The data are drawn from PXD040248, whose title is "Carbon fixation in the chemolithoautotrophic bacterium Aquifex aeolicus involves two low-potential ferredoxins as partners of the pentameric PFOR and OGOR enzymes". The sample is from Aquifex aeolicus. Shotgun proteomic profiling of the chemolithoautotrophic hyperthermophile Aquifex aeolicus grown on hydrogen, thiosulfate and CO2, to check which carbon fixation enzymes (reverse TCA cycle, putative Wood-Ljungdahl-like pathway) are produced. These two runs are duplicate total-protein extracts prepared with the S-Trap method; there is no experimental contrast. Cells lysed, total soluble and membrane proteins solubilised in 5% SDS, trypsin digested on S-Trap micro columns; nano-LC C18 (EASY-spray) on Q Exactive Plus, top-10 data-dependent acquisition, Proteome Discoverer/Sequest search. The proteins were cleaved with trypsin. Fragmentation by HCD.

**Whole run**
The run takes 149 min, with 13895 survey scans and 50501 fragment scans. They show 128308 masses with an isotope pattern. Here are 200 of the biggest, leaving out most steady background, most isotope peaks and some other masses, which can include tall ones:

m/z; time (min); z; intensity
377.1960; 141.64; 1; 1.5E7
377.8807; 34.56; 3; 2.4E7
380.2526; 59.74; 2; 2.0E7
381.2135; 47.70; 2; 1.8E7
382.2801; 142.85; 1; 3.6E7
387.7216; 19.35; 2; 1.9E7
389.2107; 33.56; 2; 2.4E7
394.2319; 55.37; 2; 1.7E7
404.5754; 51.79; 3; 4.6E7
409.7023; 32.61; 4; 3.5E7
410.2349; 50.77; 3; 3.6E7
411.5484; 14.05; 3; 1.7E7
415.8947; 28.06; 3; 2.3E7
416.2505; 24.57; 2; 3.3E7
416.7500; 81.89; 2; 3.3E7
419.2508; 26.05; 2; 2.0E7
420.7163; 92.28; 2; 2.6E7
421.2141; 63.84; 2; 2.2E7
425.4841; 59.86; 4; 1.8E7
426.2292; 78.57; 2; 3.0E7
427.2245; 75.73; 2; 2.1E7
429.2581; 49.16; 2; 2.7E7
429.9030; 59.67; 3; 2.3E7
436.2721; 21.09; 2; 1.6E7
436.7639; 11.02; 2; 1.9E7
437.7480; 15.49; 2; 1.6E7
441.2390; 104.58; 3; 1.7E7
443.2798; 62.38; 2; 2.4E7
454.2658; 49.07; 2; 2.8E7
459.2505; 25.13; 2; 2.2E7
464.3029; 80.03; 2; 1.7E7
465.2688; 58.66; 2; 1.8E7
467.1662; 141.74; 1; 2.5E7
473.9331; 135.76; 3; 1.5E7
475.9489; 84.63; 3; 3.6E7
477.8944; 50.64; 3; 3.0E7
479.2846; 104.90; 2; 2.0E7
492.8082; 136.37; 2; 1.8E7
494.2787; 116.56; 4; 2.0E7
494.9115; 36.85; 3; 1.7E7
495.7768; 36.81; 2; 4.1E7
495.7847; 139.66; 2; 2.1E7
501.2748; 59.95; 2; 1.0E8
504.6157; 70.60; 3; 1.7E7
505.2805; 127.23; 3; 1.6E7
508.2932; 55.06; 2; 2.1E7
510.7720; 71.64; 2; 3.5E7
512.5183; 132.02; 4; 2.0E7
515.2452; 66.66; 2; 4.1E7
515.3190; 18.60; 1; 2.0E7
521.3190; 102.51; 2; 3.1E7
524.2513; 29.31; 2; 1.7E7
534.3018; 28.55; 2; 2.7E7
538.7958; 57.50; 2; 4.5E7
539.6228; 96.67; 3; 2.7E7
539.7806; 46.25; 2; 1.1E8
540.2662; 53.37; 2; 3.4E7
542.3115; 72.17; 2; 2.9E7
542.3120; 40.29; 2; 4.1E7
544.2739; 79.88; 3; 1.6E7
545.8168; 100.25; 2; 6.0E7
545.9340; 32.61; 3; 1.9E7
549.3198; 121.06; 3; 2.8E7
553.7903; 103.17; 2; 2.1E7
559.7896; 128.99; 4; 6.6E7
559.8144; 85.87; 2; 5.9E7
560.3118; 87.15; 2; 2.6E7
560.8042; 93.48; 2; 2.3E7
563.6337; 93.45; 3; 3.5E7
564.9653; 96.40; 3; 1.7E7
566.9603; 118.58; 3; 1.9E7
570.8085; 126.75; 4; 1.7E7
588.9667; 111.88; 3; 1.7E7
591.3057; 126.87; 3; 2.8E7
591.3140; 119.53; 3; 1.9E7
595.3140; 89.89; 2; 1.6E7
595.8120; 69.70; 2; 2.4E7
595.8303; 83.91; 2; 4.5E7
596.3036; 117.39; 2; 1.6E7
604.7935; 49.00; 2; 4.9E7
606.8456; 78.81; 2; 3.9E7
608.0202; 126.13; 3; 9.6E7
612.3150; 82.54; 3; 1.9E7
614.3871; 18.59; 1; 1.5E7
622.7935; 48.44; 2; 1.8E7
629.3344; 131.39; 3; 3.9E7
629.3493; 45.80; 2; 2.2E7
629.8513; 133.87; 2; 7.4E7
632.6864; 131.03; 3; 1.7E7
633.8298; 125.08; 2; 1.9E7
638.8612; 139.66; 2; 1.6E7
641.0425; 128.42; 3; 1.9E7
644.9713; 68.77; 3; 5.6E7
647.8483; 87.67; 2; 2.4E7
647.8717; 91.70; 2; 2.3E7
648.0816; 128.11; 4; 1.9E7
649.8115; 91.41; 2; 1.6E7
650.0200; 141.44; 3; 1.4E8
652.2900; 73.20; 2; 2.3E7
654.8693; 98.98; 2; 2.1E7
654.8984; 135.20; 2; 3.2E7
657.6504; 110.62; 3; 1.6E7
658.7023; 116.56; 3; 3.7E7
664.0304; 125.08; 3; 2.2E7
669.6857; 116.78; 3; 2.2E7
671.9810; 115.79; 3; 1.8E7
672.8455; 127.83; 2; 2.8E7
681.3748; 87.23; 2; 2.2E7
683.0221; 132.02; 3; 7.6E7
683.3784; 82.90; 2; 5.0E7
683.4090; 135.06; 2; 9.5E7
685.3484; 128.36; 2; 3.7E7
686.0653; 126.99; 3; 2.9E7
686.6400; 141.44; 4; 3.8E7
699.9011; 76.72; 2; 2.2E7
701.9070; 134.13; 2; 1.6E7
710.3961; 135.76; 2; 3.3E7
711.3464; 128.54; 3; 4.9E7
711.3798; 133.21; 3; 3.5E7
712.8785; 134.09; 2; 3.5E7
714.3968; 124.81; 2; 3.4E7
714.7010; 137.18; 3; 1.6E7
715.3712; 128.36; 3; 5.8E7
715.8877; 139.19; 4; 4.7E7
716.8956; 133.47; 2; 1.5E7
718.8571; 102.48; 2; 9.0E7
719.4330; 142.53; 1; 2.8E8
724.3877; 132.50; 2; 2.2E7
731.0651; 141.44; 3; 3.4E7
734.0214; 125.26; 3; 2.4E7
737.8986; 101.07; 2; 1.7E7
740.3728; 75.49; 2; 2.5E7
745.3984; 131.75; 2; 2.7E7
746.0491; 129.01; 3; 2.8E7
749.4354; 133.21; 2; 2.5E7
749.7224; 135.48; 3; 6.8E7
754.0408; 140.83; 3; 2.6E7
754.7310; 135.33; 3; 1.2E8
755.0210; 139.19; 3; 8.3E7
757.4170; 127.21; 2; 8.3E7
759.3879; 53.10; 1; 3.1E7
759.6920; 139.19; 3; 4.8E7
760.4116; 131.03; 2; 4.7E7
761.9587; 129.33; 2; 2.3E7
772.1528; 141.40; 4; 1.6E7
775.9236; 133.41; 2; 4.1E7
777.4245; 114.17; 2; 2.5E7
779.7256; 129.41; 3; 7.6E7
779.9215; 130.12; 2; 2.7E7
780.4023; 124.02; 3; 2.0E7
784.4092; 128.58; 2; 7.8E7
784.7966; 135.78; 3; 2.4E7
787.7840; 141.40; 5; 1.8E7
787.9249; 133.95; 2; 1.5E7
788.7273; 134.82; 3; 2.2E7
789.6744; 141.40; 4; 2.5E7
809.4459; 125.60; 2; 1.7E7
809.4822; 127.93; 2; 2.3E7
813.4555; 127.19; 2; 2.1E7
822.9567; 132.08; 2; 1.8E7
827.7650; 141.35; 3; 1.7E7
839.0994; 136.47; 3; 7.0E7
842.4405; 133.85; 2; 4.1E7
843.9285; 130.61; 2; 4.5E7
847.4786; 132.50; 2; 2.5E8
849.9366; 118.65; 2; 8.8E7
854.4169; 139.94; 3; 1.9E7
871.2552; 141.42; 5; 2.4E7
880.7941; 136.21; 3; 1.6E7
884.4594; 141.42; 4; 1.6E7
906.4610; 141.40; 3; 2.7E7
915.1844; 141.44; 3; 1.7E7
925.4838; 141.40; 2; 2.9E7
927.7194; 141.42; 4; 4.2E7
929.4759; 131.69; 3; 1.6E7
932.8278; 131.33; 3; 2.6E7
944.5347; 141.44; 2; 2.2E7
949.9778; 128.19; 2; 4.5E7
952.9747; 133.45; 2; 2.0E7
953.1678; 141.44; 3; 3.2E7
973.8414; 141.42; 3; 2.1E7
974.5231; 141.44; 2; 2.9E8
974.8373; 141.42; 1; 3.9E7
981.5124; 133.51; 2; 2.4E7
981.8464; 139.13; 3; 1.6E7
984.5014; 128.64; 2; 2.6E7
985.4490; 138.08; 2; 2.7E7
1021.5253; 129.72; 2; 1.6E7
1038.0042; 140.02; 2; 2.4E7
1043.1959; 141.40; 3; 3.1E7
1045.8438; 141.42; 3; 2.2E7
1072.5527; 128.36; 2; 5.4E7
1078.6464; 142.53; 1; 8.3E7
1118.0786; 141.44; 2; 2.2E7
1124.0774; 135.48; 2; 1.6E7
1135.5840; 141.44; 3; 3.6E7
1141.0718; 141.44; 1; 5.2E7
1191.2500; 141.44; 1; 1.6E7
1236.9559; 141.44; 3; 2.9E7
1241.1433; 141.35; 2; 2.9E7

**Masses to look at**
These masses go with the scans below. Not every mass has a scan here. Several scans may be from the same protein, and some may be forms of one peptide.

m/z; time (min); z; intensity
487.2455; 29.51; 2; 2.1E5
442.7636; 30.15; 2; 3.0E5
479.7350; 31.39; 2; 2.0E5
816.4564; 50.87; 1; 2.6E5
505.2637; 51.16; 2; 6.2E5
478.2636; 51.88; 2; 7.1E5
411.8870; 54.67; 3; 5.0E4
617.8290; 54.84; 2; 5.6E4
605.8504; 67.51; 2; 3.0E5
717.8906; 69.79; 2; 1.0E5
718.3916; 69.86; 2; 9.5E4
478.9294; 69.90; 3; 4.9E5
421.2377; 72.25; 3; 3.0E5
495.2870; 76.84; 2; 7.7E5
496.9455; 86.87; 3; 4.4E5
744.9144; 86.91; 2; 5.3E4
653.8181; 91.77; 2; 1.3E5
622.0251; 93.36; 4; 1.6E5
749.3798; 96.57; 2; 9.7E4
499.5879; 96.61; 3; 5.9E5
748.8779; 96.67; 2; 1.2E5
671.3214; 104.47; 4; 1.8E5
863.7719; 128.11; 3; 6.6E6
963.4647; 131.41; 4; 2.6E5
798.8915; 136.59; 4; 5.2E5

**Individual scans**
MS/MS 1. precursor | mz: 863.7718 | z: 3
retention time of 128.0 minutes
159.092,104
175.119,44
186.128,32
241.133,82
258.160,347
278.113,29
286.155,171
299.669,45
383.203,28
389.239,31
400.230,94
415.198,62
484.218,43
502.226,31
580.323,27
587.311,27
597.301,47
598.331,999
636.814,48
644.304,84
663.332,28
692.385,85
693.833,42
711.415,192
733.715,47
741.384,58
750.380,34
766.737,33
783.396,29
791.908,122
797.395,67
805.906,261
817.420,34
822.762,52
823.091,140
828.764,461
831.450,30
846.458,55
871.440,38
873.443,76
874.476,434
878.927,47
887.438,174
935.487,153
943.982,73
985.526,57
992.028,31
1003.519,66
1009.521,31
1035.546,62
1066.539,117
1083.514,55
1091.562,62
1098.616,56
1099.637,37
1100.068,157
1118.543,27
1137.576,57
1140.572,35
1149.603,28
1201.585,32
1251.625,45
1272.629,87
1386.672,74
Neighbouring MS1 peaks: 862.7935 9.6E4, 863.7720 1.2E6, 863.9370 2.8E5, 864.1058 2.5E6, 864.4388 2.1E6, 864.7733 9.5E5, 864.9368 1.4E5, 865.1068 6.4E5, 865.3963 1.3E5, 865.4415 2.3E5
Possible identities: unknown

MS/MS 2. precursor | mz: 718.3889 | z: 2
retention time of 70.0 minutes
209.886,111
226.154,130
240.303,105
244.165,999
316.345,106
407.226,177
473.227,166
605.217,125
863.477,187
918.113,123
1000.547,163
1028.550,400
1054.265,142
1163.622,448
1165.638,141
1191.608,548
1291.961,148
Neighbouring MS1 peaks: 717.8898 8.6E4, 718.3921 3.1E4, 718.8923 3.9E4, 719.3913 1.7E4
Possible identities:
- VREPAVAGTFYPK selected as M+1 (confidence 55%)
Protein: MEMO1 family protein aq_890 (aq_890, O67039), if the peptide is right
Annotated peaks:
209.886,111 ?
226.154,130 y2-H2O
240.303,105 ?
244.165,999 y2
316.345,106 ?
407.226,177 y3
473.227,166 ?
605.217,125 ?
863.477,187 b9-H2O
918.113,123 ?
1000.547,163 ?
1028.550,400 b10
1054.265,142 ?
1163.622,448 a11
1165.638,141 ?
1191.608,548 b11
1291.961,148 ?

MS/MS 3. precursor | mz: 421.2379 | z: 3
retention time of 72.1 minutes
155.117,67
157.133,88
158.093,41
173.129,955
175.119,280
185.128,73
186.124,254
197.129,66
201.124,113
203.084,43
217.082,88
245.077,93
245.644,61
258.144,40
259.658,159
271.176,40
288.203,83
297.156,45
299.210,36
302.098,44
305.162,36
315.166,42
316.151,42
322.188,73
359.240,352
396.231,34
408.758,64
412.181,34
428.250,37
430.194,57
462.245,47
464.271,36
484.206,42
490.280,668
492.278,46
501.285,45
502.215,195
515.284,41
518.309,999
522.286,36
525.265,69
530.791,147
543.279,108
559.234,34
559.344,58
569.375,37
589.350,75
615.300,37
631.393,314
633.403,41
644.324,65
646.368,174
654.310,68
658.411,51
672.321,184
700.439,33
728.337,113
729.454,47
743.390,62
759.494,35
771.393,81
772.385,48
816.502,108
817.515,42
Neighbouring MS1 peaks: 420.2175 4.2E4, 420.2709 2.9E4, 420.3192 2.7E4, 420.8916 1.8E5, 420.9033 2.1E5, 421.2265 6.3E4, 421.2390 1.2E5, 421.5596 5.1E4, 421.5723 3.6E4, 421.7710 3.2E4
Possible identities:
- TVDEGKIPVFR selected as M+1 (confidence 99%)
Protein: Oxygen-independent coproporphyrinogen III oxidase (hemN, O67886)
Annotated peaks:
155.117,67 ?
157.133,88 ?
158.093,41 y1-NH3
173.129,955 a2
175.119,280 y1
185.128,73 ?
186.124,254 int(GK)
197.129,66 int(PV)
201.124,113 b2
203.084,43 ?
217.082,88 int(DE-CO)
245.077,93 int(DE)
245.644,61 ?
258.144,40 ?
259.658,159 y4 2+
271.176,40 ?
288.203,83 ?
297.156,45 int(EGK-H2O)
299.210,36 int(GKI)
302.098,44 int(DEG)
305.162,36 y2-NH3
315.166,42 int(EGK)
316.151,42 b3
322.188,73 y2
359.240,352 ?
396.231,34 ?
408.758,64 y7 2+
412.181,34 ?
428.250,37 int(EGKI)
430.194,57 int(DEGK)
462.245,47 ?
464.271,36 y8-H2O 2+
484.206,42 b5-H2O
490.280,668 ?
492.278,46 ?
501.285,45 y4-NH3
502.215,195 b5
515.284,41 ?
518.309,999 y4
522.286,36 ?
525.265,69 ?
530.791,147 y9 2+
543.279,108 ?
559.234,34 ?
559.344,58 ?
569.375,37 ?
589.350,75 ?
615.300,37 ?
631.393,314 y5
633.403,41 ?
644.324,65 ?
646.368,174 ?
654.310,68 ?
658.411,51 ?
672.321,184 ?
700.439,33 ?
728.337,113 ?
729.454,47 ?
743.390,62 b7
759.494,35 y6
771.393,81 ?
772.385,48 ?
816.502,108 y7
817.515,42 ?

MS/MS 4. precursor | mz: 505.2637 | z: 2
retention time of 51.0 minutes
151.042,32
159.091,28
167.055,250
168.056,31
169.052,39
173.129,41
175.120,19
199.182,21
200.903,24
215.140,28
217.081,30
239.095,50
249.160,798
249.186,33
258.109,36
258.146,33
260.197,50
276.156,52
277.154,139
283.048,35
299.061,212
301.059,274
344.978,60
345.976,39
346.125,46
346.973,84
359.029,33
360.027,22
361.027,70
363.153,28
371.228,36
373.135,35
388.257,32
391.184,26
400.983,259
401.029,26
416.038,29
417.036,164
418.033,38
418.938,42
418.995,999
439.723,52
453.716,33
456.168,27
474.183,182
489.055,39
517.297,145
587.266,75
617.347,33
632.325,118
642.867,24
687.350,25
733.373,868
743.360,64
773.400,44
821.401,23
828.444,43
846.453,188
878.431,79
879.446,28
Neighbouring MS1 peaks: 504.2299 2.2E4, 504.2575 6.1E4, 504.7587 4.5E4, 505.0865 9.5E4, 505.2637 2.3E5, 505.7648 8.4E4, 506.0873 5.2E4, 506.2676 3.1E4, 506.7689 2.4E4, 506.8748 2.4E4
Possible identities:
- YLTDEQIK (confidence 99%)
Protein: Oxygen-independent coproporphyrinogen III oxidase (hemN, O67886)
Annotated peaks:
151.042,32 ?
159.091,28 ?
167.055,250 ?
168.056,31 ?
169.052,39 ?
173.129,41 ?
175.120,19 ?
199.182,21 ?
200.903,24 ?
215.140,28 ?
217.081,30 ?
239.095,50 ?
249.160,798 a2
249.186,33 ?
258.109,36 ?
258.146,33 ?
260.197,50 y2
276.156,52 ?
277.154,139 b2
283.048,35 ?
299.061,212 ?
301.059,274 ?
344.978,60 ?
345.976,39 ?
346.125,46 int(TDE)
346.973,84 ?
359.029,33 ?
360.027,22 ?
361.027,70 ?
363.153,28 ?
371.228,36 y3-NH3
373.135,35 int(DEQ)
388.257,32 y3
391.184,26 ?
400.983,259 ?
401.029,26 ?
416.038,29 ?
417.036,164 ?
418.033,38 ?
418.938,42 ?
418.995,999 ?
439.723,52 ?
453.716,33 ?
456.168,27 ?
474.183,182 int(TDEQ)
489.055,39 ?
517.297,145 y4
587.266,75 ?
617.347,33 ?
632.325,118 y5
642.867,24 ?
687.350,25 ?
733.373,868 y6
743.360,64 ?
773.400,44 ?
821.401,23 ?
828.444,43 y7-H2O
846.453,188 y7
878.431,79 ?
879.446,28 ?

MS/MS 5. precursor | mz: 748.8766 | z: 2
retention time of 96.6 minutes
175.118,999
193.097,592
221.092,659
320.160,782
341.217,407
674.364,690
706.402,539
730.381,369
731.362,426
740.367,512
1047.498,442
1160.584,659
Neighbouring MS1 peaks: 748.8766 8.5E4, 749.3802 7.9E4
Possible identities:
- GYVLNEDDFIRR (confidence 90%)
Protein: Oxygen-independent coproporphyrinogen III oxidase (hemN, O67886)
Annotated peaks:
175.118,999 y1
193.097,592 a2
221.092,659 b2
320.160,782 b3
341.217,407 ?
674.364,690 ?
706.402,539 y5
730.381,369 ?
731.362,426 ?
740.367,512 prec-NH3 2+
1047.498,442 y8-NH3
1160.584,659 y9-NH3

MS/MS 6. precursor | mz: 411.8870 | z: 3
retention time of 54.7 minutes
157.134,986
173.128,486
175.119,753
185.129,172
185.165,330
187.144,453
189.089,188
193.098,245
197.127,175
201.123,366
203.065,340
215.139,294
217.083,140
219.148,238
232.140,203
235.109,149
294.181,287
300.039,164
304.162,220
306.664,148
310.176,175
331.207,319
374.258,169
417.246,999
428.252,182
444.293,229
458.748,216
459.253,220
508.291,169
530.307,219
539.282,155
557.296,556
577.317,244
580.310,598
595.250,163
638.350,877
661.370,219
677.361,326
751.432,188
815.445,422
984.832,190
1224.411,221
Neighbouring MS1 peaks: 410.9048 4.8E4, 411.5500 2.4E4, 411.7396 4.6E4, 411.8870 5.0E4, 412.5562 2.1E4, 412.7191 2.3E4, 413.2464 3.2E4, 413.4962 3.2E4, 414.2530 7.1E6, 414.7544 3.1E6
Possible identities:
- KGIEEPYLER (confidence 99%)
Protein: Oxygen-independent coproporphyrinogen III oxidase (hemN, O67886)
Annotated peaks:
157.134,986 ?
173.128,486 ?
175.119,753 y1
185.129,172 ?
185.165,330 ?
187.144,453 ?
189.089,188 ?
193.098,245 ?
197.127,175 ?
201.123,366 ?
203.065,340 ?
215.139,294 ?
217.083,140 ?
219.148,238 ?
232.140,203 ?
235.109,149 ?
294.181,287 ?
300.039,164 ?
304.162,220 y2
306.664,148 ?
310.176,175 ?
331.207,319 ?
374.258,169 ?
417.246,999 y3
428.252,182 b4
444.293,229 ?
458.748,216 ?
459.253,220 ?
508.291,169 ?
530.307,219 ?
539.282,155 b5-H2O
557.296,556 b5
577.317,244 ?
580.310,598 y4
595.250,163 ?
638.350,877 ?
661.370,219 ?
677.361,326 y5
751.432,188 ?
815.445,422 ?
984.832,190 ?
1224.411,221 ?

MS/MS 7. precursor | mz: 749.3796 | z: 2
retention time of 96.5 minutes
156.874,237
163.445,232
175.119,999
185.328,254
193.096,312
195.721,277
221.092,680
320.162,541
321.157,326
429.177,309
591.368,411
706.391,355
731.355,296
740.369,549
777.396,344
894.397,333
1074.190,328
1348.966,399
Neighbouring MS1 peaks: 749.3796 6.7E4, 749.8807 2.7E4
Possible identities:
- GYVLNEDDFIRR selected as M+1 (confidence 90%)
Protein: Oxygen-independent coproporphyrinogen III oxidase (hemN, O67886)
Annotated peaks:
156.874,237 ?
163.445,232 ?
175.119,999 y1
185.328,254 ?
193.096,312 a2
195.721,277 ?
221.092,680 b2
320.162,541 b3
321.157,326 ?
429.177,309 ?
591.368,411 y4
706.391,355 y5
731.355,296 ?
740.369,549 prec-NH3 2+
777.396,344 ?
894.397,333 ?
1074.190,328 ?
1348.966,399 ?

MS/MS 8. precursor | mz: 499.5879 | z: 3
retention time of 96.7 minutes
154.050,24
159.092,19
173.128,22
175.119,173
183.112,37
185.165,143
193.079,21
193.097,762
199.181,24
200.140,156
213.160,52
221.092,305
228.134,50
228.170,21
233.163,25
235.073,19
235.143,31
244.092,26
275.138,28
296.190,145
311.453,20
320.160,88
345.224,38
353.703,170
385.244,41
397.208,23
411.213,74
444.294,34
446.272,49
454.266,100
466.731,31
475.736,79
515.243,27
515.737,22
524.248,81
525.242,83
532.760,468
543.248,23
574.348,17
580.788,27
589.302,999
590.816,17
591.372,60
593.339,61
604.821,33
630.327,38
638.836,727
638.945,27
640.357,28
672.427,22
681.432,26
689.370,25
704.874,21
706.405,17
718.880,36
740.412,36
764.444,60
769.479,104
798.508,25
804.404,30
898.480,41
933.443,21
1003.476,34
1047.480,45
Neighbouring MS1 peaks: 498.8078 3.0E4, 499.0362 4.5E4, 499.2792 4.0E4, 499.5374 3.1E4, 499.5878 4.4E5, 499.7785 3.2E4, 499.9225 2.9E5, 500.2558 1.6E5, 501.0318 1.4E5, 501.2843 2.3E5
The same neutral mass as scan 5, at another charge and at about the same time. Recurring here: scan 5's b2, b3, y1 and y5.
Possible identities:
- GYVLNEDDFIRR (confidence 99%)
Protein: Oxygen-independent coproporphyrinogen III oxidase (hemN, O67886)
Annotated peaks:
154.050,24 ?
159.092,19 ?
173.128,22 ?
175.119,173 y1
183.112,37 ?
185.165,143 int(VL-CO)
193.079,21 ?
193.097,762 a2
199.181,24 ?
200.140,156 int(LN-CO)
213.160,52 int(VL)
221.092,305 b2
228.134,50 int(LN)
228.170,21 ?
233.163,25 ?
235.073,19 ?
235.143,31 ?
244.092,26 int(NE)
275.138,28 ?
296.190,145 y4 2+
311.453,20 ?
320.160,88 b3
345.224,38 ?
353.703,170 y5 2+
385.244,41 ?
397.208,23 ?
411.213,74 y6 2+
444.294,34 ?
446.272,49 ?
454.266,100 ?
466.731,31 y7-H2O 2+
475.736,79 y7 2+
515.243,27 ?
515.737,22 ?
524.248,81 y8-NH3 2+
525.242,83 ?
532.760,468 y8 2+
543.248,23 ?
574.348,17 y4-NH3
580.788,27 y9-NH3 2+
589.302,999 y9 2+
590.816,17 ?
591.372,60 y4
593.339,61 ?
604.821,33 ?
630.327,38 y10-NH3 2+
638.836,727 y10 2+
638.945,27 ?
640.357,28 ?
672.427,22 ?
681.432,26 ?
689.370,25 y5-NH3
704.874,21 ?
706.405,17 y5
718.880,36 ?
740.412,36 ?
764.444,60 ?
769.479,104 ?
798.508,25 ?
804.404,30 y6-NH3
898.480,41 ?
933.443,21 y7-NH3
1003.476,34 ?
1047.480,45 y8-NH3

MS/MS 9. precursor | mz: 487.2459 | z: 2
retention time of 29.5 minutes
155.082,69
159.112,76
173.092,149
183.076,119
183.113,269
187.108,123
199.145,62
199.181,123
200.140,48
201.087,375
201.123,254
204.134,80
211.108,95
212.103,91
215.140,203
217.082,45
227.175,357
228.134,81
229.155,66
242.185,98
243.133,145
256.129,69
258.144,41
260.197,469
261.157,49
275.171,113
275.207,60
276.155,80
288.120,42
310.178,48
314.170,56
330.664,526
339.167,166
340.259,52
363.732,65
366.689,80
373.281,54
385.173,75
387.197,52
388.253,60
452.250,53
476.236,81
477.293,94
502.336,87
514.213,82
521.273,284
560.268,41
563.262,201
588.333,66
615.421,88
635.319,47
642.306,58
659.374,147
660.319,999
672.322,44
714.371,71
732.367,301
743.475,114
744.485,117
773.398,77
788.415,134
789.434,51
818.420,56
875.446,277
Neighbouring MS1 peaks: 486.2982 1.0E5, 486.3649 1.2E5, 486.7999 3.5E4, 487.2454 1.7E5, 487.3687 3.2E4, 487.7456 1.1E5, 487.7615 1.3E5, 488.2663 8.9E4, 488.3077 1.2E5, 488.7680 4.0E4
Possible identities:
- EALPSAEEK (confidence 99%)
Protein: Oxygen-independent coproporphyrinogen III oxidase (hemN, O67886)
Annotated peaks:
155.082,69 ?
159.112,76 ?
173.092,149 a2
183.076,119 b2-H2O
183.113,269 ?
187.108,123 ?
199.145,62 ?
199.181,123 ?
200.140,48 ?
201.087,375 b2
201.123,254 ?
204.134,80 ?
211.108,95 ?
212.103,91 ?
215.140,203 ?
217.082,45 ?
227.175,357 ?
228.134,81 ?
229.155,66 ?
242.185,98 ?
243.133,145 ?
256.129,69 int(PSA)
258.144,41 y2-H2O
260.197,469 ?
261.157,49 ?
275.171,113 ?
275.207,60 ?
276.155,80 y2
288.120,42 int(SAE)
310.178,48 ?
314.170,56 b3
330.664,526 y6 2+
339.167,166 ?
340.259,52 ?
363.732,65 ?
366.689,80 ?
373.281,54 ?
385.173,75 int(PSAE)
387.197,52 ?
388.253,60 ?
452.250,53 ?
476.236,81 y4
477.293,94 ?
502.336,87 ?
514.213,82 int(PSAEE)
521.273,284 ?
560.268,41 ?
563.262,201 y5
588.333,66 ?
615.421,88 ?
635.319,47 ?
642.306,58 y6-H2O
659.374,147 ?
660.319,999 y6
672.322,44 ?
714.371,71 ?
732.367,301 ?
743.475,114 ?
744.485,117 ?
773.398,77 y7
788.415,134 ?
789.434,51 ?
818.420,56 ?
875.446,277 ?

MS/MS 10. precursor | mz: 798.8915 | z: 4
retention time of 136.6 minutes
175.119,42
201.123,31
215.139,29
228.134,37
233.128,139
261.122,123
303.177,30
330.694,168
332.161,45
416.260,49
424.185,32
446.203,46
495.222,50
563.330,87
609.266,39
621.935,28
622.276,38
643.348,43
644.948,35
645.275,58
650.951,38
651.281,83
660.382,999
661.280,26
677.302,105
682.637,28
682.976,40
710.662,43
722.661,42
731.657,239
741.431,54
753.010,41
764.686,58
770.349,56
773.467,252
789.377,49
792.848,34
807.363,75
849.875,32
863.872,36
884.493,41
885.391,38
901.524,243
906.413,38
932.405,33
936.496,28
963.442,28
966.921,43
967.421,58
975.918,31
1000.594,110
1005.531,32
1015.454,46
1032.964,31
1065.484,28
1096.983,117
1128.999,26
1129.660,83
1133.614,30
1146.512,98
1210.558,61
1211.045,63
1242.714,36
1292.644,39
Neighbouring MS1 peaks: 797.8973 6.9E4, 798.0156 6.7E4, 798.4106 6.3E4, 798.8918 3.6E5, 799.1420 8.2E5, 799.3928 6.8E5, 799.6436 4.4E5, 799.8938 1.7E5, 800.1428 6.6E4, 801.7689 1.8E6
Possible identities:
- YPYANPDEYAHLYEHSLEVQLPFLQR (confidence 99%)
Protein: MEMO1 family protein aq_890 (aq_890, O67039)
Annotated peaks:
175.119,42 y1
201.123,31 int(SL)
215.139,29 ?
228.134,37 int(VQ)
233.128,139 a2
261.122,123 b2
303.177,30 y2
330.694,168 y5 2+
332.161,45 int(PYA)
416.260,49 y3
424.185,32 b3
446.203,46 int(PYAN)
495.222,50 b4
563.330,87 y4
609.266,39 b5
621.935,28 b15 3+
622.276,38 ?
643.348,43 y5-NH3
644.948,35 ?
645.275,58 ?
650.951,38 b16 3+
651.281,83 b16 3+ isotope
660.382,999 y5
661.280,26 b11 2+
677.302,105 ?
682.637,28 ?
682.976,40 ?
710.662,43 ?
722.661,42 ?
731.657,239 b18 3+
741.431,54 ?
753.010,41 ?
764.686,58 b19 3+
770.349,56 ?
773.467,252 y6
789.377,49 ?
792.848,34 ?
807.363,75 b20 3+
849.875,32 ?
863.872,36 b14 2+
884.493,41 y7-NH3
885.391,38 ?
901.524,243 y7
906.413,38 ?
932.405,33 b15 2+
936.496,28 y15 2+
963.442,28 ?
966.921,43 b16-H2O 2+
967.421,58 b16-H2O 2+ isotope
975.918,31 b16 2+
1000.594,110 y8
1005.531,32 ?
1015.454,46 ?
1032.964,31 ?
1065.484,28 ?
1096.983,117 b18 2+
1128.999,26 ?
1129.660,83 ?
1133.614,30 ?
1146.512,98 b19 2+
1210.558,61 b20 2+
1211.045,63 ?
1242.714,36 y10
1292.644,39 y21 2+

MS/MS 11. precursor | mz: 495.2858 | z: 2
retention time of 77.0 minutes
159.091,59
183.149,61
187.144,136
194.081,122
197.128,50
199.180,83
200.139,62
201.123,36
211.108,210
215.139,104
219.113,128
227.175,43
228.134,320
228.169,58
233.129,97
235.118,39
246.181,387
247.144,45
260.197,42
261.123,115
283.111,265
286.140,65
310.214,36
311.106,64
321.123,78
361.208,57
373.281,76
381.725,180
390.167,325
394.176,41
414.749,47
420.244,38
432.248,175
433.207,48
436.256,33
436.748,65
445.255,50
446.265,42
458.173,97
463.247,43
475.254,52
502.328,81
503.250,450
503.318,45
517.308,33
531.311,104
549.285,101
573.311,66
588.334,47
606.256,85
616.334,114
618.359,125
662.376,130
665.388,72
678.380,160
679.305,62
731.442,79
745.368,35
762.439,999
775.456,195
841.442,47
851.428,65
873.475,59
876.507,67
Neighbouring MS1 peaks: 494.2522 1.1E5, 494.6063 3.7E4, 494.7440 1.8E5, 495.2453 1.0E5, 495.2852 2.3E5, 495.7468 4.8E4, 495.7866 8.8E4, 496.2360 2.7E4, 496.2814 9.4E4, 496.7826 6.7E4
Possible identities:
- VQPYELIK (confidence 99%)
Protein: Oxygen-independent coproporphyrinogen III oxidase (hemN, O67886)
Annotated peaks:
159.091,59 ?
183.149,61 ?
187.144,136 ?
194.081,122 ?
197.128,50 ?
199.180,83 ?
200.139,62 a2
201.123,36 ?
211.108,210 b2-NH3
215.139,104 ?
219.113,128 ?
227.175,43 ?
228.134,320 b2
228.169,58 ?
233.129,97 ?
235.118,39 ?
246.181,387 ?
247.144,45 ?
260.197,42 y2
261.123,115 ?
283.111,265 ?
286.140,65 ?
310.214,36 ?
311.106,64 ?
321.123,78 ?
361.208,57 ?
373.281,76 y3
381.725,180 y6 2+
390.167,325 int(PYE)
394.176,41 ?
414.749,47 ?
420.244,38 ?
432.248,175 ?
433.207,48 ?
436.256,33 ?
436.748,65 y7-H2O 2+
445.255,50 ?
446.265,42 ?
458.173,97 ?
463.247,43 ?
475.254,52 ?
502.328,81 y4
503.250,450 int(PYEL)
503.318,45 ?
517.308,33 ?
531.311,104 ?
549.285,101 ?
573.311,66 ?
588.334,47 ?
606.256,85 ?
616.334,114 int(PYELI)
618.359,125 ?
662.376,130 ?
665.388,72 y5
678.380,160 ?
679.305,62 ?
731.442,79 ?
745.368,35 ?
762.439,999 y6
775.456,195 ?
841.442,47 ?
851.428,65 ?
873.475,59 y7-NH3
876.507,67 ?
Probable co-eluting peptide: M[+15.9949]YFVADVK, charge 2, m/z 494.74; its peaks: 246.18 -> y2; 311.11 -> b2; 361.21 -> y3; 432.25 -> y4; 458.17 -> b3; 531.31 -> y5; 678.38 -> y6; 841.44 -> y7

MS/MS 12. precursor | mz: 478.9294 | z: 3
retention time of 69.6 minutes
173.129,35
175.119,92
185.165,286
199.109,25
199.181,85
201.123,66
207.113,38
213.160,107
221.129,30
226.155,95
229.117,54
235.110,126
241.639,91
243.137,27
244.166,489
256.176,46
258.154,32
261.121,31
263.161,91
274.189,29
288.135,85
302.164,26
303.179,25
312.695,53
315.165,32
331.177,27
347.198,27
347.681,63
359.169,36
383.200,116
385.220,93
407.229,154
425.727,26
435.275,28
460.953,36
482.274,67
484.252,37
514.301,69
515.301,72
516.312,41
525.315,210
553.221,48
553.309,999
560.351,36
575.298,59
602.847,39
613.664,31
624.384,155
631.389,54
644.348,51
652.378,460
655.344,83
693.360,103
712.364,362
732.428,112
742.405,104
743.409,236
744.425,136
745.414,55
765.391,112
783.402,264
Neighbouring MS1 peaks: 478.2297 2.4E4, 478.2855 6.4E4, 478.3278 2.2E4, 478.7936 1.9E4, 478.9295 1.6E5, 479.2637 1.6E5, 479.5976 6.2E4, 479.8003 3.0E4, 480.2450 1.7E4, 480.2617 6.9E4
Possible identities:
- VREPAVAGTFYPK (confidence 99%)
Protein: MEMO1 family protein aq_890 (aq_890, O67039)
Annotated peaks:
173.129,35 ?
175.119,92 ?
185.165,286 ?
199.109,25 ?
199.181,85 ?
201.123,66 ?
207.113,38 ?
213.160,107 ?
221.129,30 ?
226.155,95 y2-H2O
229.117,54 ?
235.110,126 ?
241.639,91 b4 2+
243.137,27 ?
244.166,489 y2
256.176,46 b2
258.154,32 ?
261.121,31 int(YP)
263.161,91 ?
274.189,29 ?
288.135,85 ?
302.164,26 ?
303.179,25 ?
312.695,53 ?
315.165,32 ?
331.177,27 ?
347.198,27 ?
347.681,63 y6-H2O 2+
359.169,36 ?
383.200,116 y7-H2O 2+
385.220,93 b3
407.229,154 y3
425.727,26 ?
435.275,28 ?
460.953,36 ?
482.274,67 b4
484.252,37 ?
514.301,69 ?
515.301,72 ?
516.312,41 ?
525.315,210 a5
553.221,48 ?
553.309,999 b5
560.351,36 ?
575.298,59 ?
602.847,39 ?
613.664,31 ?
624.384,155 a6
631.389,54 ?
644.348,51 ?
652.378,460 b6
655.344,83 y5
693.360,103 ?
712.364,362 y6
732.428,112 ?
742.405,104 ?
743.409,236 ?
744.425,136 ?
745.414,55 ?
765.391,112 y7-H2O
783.402,264 y7

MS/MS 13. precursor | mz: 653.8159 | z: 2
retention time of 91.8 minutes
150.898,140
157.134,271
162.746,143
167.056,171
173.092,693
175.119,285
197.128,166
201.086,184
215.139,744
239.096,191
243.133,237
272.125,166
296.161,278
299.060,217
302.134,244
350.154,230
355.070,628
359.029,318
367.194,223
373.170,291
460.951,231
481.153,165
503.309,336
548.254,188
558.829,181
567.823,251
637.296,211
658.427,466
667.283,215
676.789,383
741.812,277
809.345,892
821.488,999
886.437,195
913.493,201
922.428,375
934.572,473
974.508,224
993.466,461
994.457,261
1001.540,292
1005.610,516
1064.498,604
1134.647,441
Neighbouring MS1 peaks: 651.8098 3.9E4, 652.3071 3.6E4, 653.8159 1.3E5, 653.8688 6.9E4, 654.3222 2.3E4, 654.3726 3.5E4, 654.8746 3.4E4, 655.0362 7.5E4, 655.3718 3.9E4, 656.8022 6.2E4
Possible identities: unknown
Seems to contain ions of: TAEALYEIIKR, charge 2, m/z 653.87; its peaks: 173.09 -> b2; 175.12 -> y1; 302.13 -> b3; 373.17 -> b4; 658.43 -> y5; 821.49 -> y6; 934.57 -> y7; 1005.61 -> y8; 1134.65 -> y9

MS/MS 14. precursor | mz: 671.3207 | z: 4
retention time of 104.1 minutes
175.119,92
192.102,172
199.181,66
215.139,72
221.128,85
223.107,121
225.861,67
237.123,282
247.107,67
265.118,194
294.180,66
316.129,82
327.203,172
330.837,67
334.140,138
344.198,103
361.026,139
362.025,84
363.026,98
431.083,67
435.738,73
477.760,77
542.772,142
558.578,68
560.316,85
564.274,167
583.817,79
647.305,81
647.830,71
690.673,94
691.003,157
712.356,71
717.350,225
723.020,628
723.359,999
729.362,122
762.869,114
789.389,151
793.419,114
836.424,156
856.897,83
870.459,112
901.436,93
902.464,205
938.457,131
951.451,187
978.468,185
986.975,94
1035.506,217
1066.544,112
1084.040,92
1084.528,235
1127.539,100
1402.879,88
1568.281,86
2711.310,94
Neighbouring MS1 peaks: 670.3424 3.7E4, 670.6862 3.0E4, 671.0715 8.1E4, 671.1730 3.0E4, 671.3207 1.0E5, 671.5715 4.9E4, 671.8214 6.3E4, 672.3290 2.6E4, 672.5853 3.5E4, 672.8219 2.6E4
Possible identities:
- YTSYPPATEFTEEVKEDEYVKR selected as M+1 (confidence 99%)
Protein: Oxygen-independent coproporphyrinogen III oxidase (hemN, O67886)
Annotated peaks:
175.119,92 y1
192.102,172 ?
199.181,66 ?
215.139,72 ?
221.128,85 ?
223.107,121 ?
225.861,67 ?
237.123,282 a2
247.107,67 b2-H2O
265.118,194 b2
294.180,66 ?
316.129,82 ?
327.203,172 ?
330.837,67 ?
334.140,138 b3-H2O
344.198,103 ?
361.026,139 ?
362.025,84 ?
363.026,98 ?
431.083,67 ?
435.738,73 ?
477.760,77 ?
542.772,142 ?
558.578,68 ?
560.316,85 ?
564.274,167 ?
583.817,79 ?
647.305,81 int(PATEFT)
647.830,71 y10 2+
690.673,94 y17 3+
691.003,157 y17 3+ isotope
712.356,71 y11 2+
717.350,225 ?
723.020,628 y18 3+
723.359,999 y18 3+ isotope
729.362,122 ?
762.869,114 y12 2+
789.389,151 ?
793.419,114 ?
836.424,156 y13 2+
856.897,83 ?
870.459,112 ?
901.436,93 ?
902.464,205 ?
938.457,131 y7
951.451,187 y15 2+
978.468,185 y16-NH3 2+
986.975,94 y16 2+
1035.506,217 y17 2+
1066.544,112 y8
1084.040,92 y18 2+
1084.528,235 ?
1127.539,100 ?
1402.879,88 ?
1568.281,86 ?
2711.310,94 ?

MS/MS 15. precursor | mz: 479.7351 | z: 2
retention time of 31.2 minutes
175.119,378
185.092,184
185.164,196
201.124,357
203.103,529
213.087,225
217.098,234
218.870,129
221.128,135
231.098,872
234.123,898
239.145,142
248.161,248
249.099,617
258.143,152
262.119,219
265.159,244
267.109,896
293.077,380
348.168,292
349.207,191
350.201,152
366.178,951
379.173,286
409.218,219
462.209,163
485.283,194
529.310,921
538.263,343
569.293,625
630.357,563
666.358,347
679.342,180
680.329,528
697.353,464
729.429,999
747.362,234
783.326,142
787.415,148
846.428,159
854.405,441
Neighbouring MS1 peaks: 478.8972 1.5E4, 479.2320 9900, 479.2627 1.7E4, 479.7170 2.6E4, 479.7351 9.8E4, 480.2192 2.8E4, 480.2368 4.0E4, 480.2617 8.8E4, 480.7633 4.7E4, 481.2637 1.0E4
Possible identities:
- NFQGYTTK (confidence 98%)
Protein: Oxygen-independent coproporphyrinogen III oxidase (hemN, O67886)
Annotated peaks:
175.119,378 ?
185.092,184 ?
185.164,196 ?
201.124,357 ?
203.103,529 ?
213.087,225 ?
217.098,234 ?
218.870,129 ?
221.128,135 ?
231.098,872 ?
234.123,898 a2
239.145,142 ?
248.161,248 y2
249.099,617 ?
258.143,152 ?
262.119,219 b2
265.159,244 ?
267.109,896 ?
293.077,380 ?
348.168,292 ?
349.207,191 y3
350.201,152 ?
366.178,951 ?
379.173,286 ?
409.218,219 ?
462.209,163 ?
485.283,194 ?
529.310,921 ?
538.263,343 ?
569.293,625 y5
630.357,563 ?
666.358,347 ?
679.342,180 y6-H2O
680.329,528 y6-NH3
697.353,464 y6
729.429,999 ?
747.362,234 ?
783.326,142 ?
787.415,148 ?
846.428,159 ?
854.405,441 ?

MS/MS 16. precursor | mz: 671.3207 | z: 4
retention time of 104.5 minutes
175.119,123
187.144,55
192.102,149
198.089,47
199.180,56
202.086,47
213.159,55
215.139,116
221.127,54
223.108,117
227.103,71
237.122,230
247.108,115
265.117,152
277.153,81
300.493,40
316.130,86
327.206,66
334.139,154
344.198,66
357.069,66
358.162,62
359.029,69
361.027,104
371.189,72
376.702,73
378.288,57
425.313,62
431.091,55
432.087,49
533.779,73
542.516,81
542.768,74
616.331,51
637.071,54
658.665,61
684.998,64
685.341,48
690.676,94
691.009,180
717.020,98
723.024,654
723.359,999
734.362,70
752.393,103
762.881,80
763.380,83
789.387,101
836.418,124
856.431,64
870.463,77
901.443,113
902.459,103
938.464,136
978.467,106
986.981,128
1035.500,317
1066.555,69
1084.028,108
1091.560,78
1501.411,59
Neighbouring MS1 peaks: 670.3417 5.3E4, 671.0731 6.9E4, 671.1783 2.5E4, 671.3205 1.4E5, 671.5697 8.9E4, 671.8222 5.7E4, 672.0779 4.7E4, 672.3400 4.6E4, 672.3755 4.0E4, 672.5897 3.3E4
Possible identities:
- YTSYPPATEFTEEVKEDEYVKR selected as M+1 (confidence 90%)
Protein: Oxygen-independent coproporphyrinogen III oxidase (hemN, O67886)
Annotated peaks:
175.119,123 y1
187.144,55 ?
192.102,149 ?
198.089,47 ?
199.180,56 ?
202.086,47 ?
213.159,55 ?
215.139,116 ?
221.127,54 ?
223.108,117 ?
227.103,71 ?
237.122,230 a2
247.108,115 b2-H2O
265.117,152 b2
277.153,81 ?
300.493,40 ?
316.130,86 ?
327.206,66 ?
334.139,154 b3-H2O
344.198,66 ?
357.069,66 ?
358.162,62 int(EEV)
359.029,69 ?
361.027,104 ?
371.189,72 ?
376.702,73 ?
378.288,57 ?
425.313,62 ?
431.091,55 ?
432.087,49 ?
533.779,73 y8 2+
542.516,81 ?
542.768,74 ?
616.331,51 ?
637.071,54 ?
658.665,61 ?
684.998,64 ?
685.341,48 ?
690.676,94 y17 3+
691.009,180 y17 3+ isotope
717.020,98 ?
723.024,654 y18 3+
723.359,999 y18 3+ isotope
734.362,70 ?
752.393,103 ?
762.881,80 y12 2+
763.380,83 y12 2+ isotope
789.387,101 ?
836.418,124 y13 2+
856.431,64 ?
870.463,77 ?
901.443,113 ?
902.459,103 ?
938.464,136 y7
978.467,106 y16-NH3 2+
986.981,128 y16 2+
1035.500,317 y17 2+
1066.555,69 y8
1084.028,108 y18 2+
1091.560,78 ?
1501.411,59 ?

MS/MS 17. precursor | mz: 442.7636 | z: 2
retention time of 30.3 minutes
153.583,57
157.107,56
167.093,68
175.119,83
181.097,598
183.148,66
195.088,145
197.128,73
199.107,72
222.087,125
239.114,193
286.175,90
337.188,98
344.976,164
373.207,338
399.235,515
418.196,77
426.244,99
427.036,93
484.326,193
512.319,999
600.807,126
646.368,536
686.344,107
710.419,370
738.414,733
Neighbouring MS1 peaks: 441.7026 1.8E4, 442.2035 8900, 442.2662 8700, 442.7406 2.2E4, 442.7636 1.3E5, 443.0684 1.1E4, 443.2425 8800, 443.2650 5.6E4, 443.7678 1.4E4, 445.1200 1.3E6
Possible identities:
- RIEIPEK (confidence 80%)
Protein: MEMO1 family protein aq_890 (aq_890, O67039), if the peptide is right
Annotated peaks:
153.583,57 ?
157.107,56 ?
167.093,68 ?
175.119,83 ?
181.097,598 ?
183.148,66 ?
195.088,145 ?
197.128,73 ?
199.107,72 ?
222.087,125 ?
239.114,193 ?
286.175,90 ?
337.188,98 ?
344.976,164 ?
373.207,338 y3
399.235,515 b3
418.196,77 ?
426.244,99 ?
427.036,93 ?
484.326,193 a4
512.319,999 b4
600.807,126 ?
646.368,536 ?
686.344,107 ?
710.419,370 y6-H2O
738.414,733 b6

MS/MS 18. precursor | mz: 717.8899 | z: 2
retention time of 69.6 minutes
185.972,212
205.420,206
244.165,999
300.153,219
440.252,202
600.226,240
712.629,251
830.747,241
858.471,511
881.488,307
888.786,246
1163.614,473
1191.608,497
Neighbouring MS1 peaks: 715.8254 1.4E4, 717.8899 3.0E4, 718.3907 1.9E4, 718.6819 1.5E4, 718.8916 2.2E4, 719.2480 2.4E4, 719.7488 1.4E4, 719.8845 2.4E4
Possible identities:
- VREPAVAGTFYPK (confidence 60%)
Protein: MEMO1 family protein aq_890 (aq_890, O67039), if the peptide is right
Annotated peaks:
185.972,212 ?
205.420,206 ?
244.165,999 y2
300.153,219 ?
440.252,202 ?
600.226,240 ?
712.629,251 ?
830.747,241 ?
858.471,511 ?
881.488,307 b9
888.786,246 ?
1163.614,473 a11
1191.608,497 b11

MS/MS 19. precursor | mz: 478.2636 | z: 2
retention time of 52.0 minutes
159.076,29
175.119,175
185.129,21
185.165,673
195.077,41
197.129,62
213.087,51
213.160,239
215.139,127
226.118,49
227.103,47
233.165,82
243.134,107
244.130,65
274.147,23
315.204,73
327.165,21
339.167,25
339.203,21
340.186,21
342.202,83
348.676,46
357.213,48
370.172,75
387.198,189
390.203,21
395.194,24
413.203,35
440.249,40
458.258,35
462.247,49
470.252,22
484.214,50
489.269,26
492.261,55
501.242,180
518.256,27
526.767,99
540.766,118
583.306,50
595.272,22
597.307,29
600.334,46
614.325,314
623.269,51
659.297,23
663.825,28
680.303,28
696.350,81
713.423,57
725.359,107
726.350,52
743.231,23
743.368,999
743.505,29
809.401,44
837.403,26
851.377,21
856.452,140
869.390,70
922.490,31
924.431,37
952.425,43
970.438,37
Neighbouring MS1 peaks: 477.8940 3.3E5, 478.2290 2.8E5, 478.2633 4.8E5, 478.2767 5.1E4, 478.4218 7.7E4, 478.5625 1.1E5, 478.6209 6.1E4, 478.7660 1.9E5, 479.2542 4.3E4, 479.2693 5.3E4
Possible identities:
- VIELNPDR (confidence 99%)
Protein: Oxygen-independent coproporphyrinogen III oxidase (hemN, O67886)
Annotated peaks:
159.076,29 ?
175.119,175 y1
185.129,21 ?
185.165,673 a2
195.077,41 ?
197.129,62 ?
213.087,51 int(PD)
213.160,239 b2
215.139,127 int(IE-CO)
226.118,49 ?
227.103,47 ?
233.165,82 ?
243.134,107 int(IE)
244.130,65 ?
274.147,23 ?
315.204,73 ?
327.165,21 ?
339.167,25 ?
339.203,21 ?
340.186,21 ?
342.202,83 b3
348.676,46 ?
357.213,48 ?
370.172,75 y3-NH3
387.198,189 y3
390.203,21 ?
395.194,24 ?
413.203,35 ?
440.249,40 ?
458.258,35 ?
462.247,49 ?
470.252,22 ?
484.214,50 y4-NH3
489.269,26 ?
492.261,55 ?
501.242,180 y4
518.256,27 ?
526.767,99 ?
540.766,118 ?
583.306,50 ?
595.272,22 ?
597.307,29 ?
600.334,46 ?
614.325,314 y5
623.269,51 ?
659.297,23 ?
663.825,28 ?
680.303,28 ?
696.350,81 ?
713.423,57 ?
725.359,107 y6-H2O
726.350,52 ?
743.231,23 ?
743.368,999 y6
743.505,29 ?
809.401,44 ?
837.403,26 ?
851.377,21 ?
856.452,140 y7
869.390,70 ?
922.490,31 ?
924.431,37 ?
952.425,43 ?
970.438,37 ?

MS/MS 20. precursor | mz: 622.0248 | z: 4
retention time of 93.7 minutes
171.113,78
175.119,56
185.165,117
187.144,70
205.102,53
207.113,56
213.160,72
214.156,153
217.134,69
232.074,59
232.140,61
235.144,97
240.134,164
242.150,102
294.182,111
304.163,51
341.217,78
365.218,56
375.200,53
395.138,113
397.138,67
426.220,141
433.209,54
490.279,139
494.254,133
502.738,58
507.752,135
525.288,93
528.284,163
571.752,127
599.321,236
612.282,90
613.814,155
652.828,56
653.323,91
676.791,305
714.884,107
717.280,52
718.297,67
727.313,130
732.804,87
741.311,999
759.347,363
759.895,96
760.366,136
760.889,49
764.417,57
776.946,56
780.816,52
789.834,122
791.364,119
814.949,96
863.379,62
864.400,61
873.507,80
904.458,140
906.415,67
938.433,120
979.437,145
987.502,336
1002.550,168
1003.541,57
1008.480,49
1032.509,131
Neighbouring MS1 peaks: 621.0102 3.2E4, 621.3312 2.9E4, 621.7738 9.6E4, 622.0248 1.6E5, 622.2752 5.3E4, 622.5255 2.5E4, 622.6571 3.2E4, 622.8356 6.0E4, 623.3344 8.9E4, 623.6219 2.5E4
Possible identities: no peptide assigned
Seems to contain ions of: TGEEEVRHPSDDEPFC[+57.0215]AYAFK, charge 4, m/z 621.77; its peaks: 294.18 -> y2; 365.22 -> y3; 528.28 -> y4; 599.32 -> y5; 759.35 -> y6; 906.42 -> y7; 938.43 -> b8

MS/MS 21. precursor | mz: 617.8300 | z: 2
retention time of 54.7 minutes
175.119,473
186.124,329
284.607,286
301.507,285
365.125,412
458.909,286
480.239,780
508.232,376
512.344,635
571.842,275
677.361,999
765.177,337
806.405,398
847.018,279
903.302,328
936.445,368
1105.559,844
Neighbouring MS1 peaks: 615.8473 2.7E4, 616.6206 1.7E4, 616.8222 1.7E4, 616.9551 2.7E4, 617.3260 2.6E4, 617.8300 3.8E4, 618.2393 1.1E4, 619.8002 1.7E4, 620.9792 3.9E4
Possible identities:
- KGIEEPYLER selected as M+1 (confidence 99%)
Protein: Oxygen-independent coproporphyrinogen III oxidase (hemN, O67886)
Annotated peaks:
175.119,473 y1
186.124,329 b2
284.607,286 ?
301.507,285 ?
365.125,412 ?
458.909,286 ?
480.239,780 ?
508.232,376 ?
512.344,635 ?
571.842,275 ?
677.361,999 y5
765.177,337 ?
806.405,398 y6
847.018,279 ?
903.302,328 ?
936.445,368 ?
1105.559,844 y9

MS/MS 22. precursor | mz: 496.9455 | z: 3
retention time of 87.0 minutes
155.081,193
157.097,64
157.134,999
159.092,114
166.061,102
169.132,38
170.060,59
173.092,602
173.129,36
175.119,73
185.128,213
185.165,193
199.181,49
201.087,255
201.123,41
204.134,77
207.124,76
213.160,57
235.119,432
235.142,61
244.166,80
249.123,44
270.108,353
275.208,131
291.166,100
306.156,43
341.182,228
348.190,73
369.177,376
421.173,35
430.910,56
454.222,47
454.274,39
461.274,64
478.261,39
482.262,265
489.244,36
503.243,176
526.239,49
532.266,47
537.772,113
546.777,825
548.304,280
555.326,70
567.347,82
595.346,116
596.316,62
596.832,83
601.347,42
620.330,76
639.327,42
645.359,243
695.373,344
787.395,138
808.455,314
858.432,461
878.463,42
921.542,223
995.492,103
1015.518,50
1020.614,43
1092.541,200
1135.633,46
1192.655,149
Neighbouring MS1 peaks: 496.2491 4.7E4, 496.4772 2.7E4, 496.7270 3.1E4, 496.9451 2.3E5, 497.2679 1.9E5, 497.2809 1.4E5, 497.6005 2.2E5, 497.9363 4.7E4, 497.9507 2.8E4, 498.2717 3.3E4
Possible identities:
- AILVPHAGYIYSGK (confidence 99%)
Protein: MEMO1 family protein aq_890 (aq_890, O67039)
Annotated peaks:
155.081,193 ?
157.097,64 ?
157.134,999 a2
159.092,114 ?
166.061,102 ?
169.132,38 ?
170.060,59 ?
173.092,602 ?
173.129,36 ?
175.119,73 ?
185.128,213 b2
185.165,193 ?
199.181,49 ?
201.087,255 ?
201.123,41 ?
204.134,77 y2
207.124,76 ?
213.160,57 ?
235.119,432 ?
235.142,61 ?
244.166,80 ?
249.123,44 ?
270.108,353 ?
275.208,131 ?
291.166,100 y3
306.156,43 int(PHA)
341.182,228 ?
348.190,73 ?
369.177,376 ?
421.173,35 ?
430.910,56 ?
454.222,47 ?
454.274,39 ?
461.274,64 ?
478.261,39 ?
482.262,265 ?
489.244,36 y9-H2O 2+
503.243,176 ?
526.239,49 int(PHAGY)
532.266,47 ?
537.772,113 y10-H2O 2+
546.777,825 y10 2+
548.304,280 ?
555.326,70 ?
567.347,82 ?
595.346,116 ?
596.316,62 y11 2+
596.832,83 ?
601.347,42 ?
620.330,76 ?
639.327,42 int(PHAGYI)
645.359,243 ?
695.373,344 ?
787.395,138 y7
808.455,314 ?
858.432,461 y8
878.463,42 ?
921.542,223 ?
995.492,103 y9
1015.518,50 ?
1020.614,43 ?
1092.541,200 y10
1135.633,46 ?
1192.655,149 ?
Probable co-eluting peptide: AEPGDVILFSADKK, charge 3, m/z 497.27; its peaks: 201.09 -> b2; 275.21 -> y2; 461.27 -> y4; 548.30 -> y5; 695.37 -> y6; 808.46 -> y7; 921.54 -> y8; 1135.63 -> y10; 1192.66 -> y11

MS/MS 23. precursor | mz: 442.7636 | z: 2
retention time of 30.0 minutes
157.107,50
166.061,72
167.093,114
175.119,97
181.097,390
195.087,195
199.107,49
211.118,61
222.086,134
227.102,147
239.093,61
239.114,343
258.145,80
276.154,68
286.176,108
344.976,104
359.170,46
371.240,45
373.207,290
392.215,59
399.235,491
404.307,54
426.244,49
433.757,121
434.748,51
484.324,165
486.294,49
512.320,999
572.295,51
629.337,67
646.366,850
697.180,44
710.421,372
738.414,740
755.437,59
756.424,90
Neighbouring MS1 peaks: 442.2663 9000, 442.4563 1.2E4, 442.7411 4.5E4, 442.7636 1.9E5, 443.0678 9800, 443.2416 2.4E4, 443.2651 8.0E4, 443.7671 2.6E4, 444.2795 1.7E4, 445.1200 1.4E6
Possible identities:
- RIEIPEK (confidence 98%)
Protein: MEMO1 family protein aq_890 (aq_890, O67039)
Annotated peaks:
157.107,50 ?
166.061,72 ?
167.093,114 ?
175.119,97 ?
181.097,390 ?
195.087,195 ?
199.107,49 int(PE-CO)
211.118,61 ?
222.086,134 ?
227.102,147 int(PE)
239.093,61 ?
239.114,343 ?
258.145,80 y2-H2O
276.154,68 y2
286.176,108 ?
344.976,104 ?
359.170,46 ?
371.240,45 a3
373.207,290 y3
392.215,59 ?
399.235,491 b3
404.307,54 ?
426.244,49 ?
433.757,121 prec-H2O 2+
434.748,51 ?
484.324,165 a4
486.294,49 y4
512.320,999 b4
572.295,51 ?
629.337,67 ?
646.366,850 ?
697.180,44 ?
710.421,372 a6
738.414,740 b6
755.437,59 ?
756.424,90 ?

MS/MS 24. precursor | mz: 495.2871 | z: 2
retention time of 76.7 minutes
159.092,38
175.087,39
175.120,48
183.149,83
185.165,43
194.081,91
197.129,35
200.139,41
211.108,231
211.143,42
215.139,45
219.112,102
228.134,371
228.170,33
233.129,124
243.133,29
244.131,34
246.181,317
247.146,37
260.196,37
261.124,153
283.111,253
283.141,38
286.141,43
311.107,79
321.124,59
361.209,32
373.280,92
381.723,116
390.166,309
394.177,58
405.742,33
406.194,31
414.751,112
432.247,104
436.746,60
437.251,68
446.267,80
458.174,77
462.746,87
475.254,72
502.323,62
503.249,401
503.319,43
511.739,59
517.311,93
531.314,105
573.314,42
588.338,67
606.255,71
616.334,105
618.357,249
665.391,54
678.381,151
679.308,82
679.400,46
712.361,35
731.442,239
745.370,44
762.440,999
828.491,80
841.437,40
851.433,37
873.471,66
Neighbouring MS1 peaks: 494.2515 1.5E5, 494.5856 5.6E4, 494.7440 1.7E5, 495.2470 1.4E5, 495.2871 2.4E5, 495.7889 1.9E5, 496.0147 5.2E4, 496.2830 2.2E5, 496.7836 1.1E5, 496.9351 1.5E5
The same precursor as scan 11 and at about the same time. The peaks in common include scan 11's b2, y2, y3, y4, y5, y6 and y6 2+.
Possible identities:
- VQPYELIK (confidence 99%)
Protein: Oxygen-independent coproporphyrinogen III oxidase (hemN, O67886)
Annotated peaks:
159.092,38 ?
175.087,39 ?
175.120,48 ?
183.149,83 ?
185.165,43 ?
194.081,91 ?
197.129,35 ?
200.139,41 a2
211.108,231 b2-NH3
211.143,42 ?
215.139,45 ?
219.112,102 ?
228.134,371 b2
228.170,33 ?
233.129,124 ?
243.133,29 ?
244.131,34 ?
246.181,317 ?
247.146,37 ?
260.196,37 y2
261.124,153 ?
283.111,253 ?
283.141,38 ?
286.141,43 ?
311.107,79 ?
321.124,59 ?
361.209,32 ?
373.280,92 y3
381.723,116 y6 2+
390.166,309 int(PYE)
394.177,58 ?
405.742,33 ?
406.194,31 int(YEL)
414.751,112 ?
432.247,104 ?
436.746,60 y7-H2O 2+
437.251,68 y7-H2O 2+ isotope
446.267,80 ?
458.174,77 ?
462.746,87 ?
475.254,72 ?
502.323,62 y4
503.249,401 int(PYEL)
503.319,43 ?
511.739,59 ?
517.311,93 ?
531.314,105 ?
573.314,42 ?
588.338,67 ?
606.255,71 ?
616.334,105 int(PYELI)
618.357,249 ?
665.391,54 y5
678.381,151 ?
679.308,82 ?
679.400,46 ?
712.361,35 b6-H2O
731.442,239 ?
745.370,44 ?
762.440,999 y6
828.491,80 ?
841.437,40 ?
851.433,37 ?
873.471,66 y7-NH3
Probable co-eluting peptide: M[+15.9949]YFVADVK, charge 2, m/z 494.74; its peaks: 246.18 -> y2; 311.11 -> b2; 361.21 -> y3; 432.25 -> y4; 458.17 -> b3; 531.31 -> y5; 678.38 -> y6

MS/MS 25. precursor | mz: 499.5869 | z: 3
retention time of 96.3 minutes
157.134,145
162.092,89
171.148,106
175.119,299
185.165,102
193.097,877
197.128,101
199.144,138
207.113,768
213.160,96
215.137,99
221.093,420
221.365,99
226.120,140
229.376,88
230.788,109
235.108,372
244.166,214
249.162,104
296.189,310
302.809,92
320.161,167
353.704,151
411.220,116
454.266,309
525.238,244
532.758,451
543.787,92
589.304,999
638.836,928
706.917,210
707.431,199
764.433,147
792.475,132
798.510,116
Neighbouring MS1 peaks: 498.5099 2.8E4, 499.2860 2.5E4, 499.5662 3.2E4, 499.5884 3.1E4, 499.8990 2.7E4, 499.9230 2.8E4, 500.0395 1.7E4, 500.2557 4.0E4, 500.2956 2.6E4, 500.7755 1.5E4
The same neutral mass as scan 5, in a different charge state and at about the same time. Shared peaks include that scan's b2, b3 and y1.
Possible identities:
- GYVLNEDDFIRR (confidence 99%)
Protein: Oxygen-independent coproporphyrinogen III oxidase (hemN, O67886)
Annotated peaks:
157.134,145 ?
162.092,89 ?
171.148,106 ?
175.119,299 y1
185.165,102 int(VL-CO)
193.097,877 a2
197.128,101 ?
199.144,138 ?
207.113,768 ?
213.160,96 int(VL)
215.137,99 ?
221.093,420 b2
221.365,99 ?
226.120,140 ?
229.376,88 ?
230.788,109 ?
235.108,372 ?
244.166,214 ?
249.162,104 ?
296.189,310 y4 2+
302.809,92 ?
320.161,167 b3
353.704,151 y5 2+
411.220,116 y6 2+
454.266,309 ?
525.238,244 ?
532.758,451 y8 2+
543.787,92 ?
589.304,999 y9 2+
638.836,928 y10 2+
706.917,210 ?
707.431,199 ?
764.433,147 ?
792.475,132 ?
798.510,116 ?

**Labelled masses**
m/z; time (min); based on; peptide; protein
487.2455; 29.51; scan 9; EALPSAEEK; hemN
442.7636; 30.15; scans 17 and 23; RIEIPEK; aq_890
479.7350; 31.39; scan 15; NFQGYTTK; hemN
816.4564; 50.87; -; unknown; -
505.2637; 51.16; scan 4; YLTDEQIK; hemN
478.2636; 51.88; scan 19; VIELNPDR; hemN
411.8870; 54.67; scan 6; KGIEEPYLER; hemN
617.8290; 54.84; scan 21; KGIEEPYLER selected as M+1; hemN
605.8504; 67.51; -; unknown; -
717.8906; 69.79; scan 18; VREPAVAGTFYPK (uncertain); aq_890, if the peptide is right
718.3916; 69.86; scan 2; VREPAVAGTFYPK selected as M+1 (uncertain); aq_890, if the peptide is right
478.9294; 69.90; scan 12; VREPAVAGTFYPK; aq_890
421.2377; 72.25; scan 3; TVDEGKIPVFR selected as M+1; hemN
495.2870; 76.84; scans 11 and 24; VQPYELIK; hemN
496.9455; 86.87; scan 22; AILVPHAGYIYSGK; aq_890
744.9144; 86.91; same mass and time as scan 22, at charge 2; AILVPHAGYIYSGK; aq_890
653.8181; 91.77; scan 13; unknown; -
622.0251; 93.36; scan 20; unknown; -
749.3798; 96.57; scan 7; GYVLNEDDFIRR selected as M+1; hemN
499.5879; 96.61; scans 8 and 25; GYVLNEDDFIRR; hemN
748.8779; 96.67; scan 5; GYVLNEDDFIRR; hemN
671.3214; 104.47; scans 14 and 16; YTSYPPATEFTEEVKEDEYVKR selected as M+1; hemN
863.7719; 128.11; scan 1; unknown; -
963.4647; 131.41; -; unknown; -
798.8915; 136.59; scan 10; YPYANPDEYAHLYEHSLEVQLPFLQR; aq_890

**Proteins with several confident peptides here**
- Scans 3, 4, 5, 6, 7, 8, 9, 11, 14, 15, 16, 19, 21, 24 and 25: 9 peptides of Oxygen-independent coproporphyrinogen III oxidase (hemN, O67886). These scans cover residues 20-41, 78-87, 150-157, 185-192, 229-236, 258-266, 309-316 and 349-371 of its 456 residues.
- Scans 10, 12, 22 and 23: 4 peptides of MEMO1 family protein aq_890 (aq_890, O67039). These scans cover residues 3-15, 40-53, 61-67 and 110-135 of its 267 residues. Scans 2, 17 and 18 may belong here too.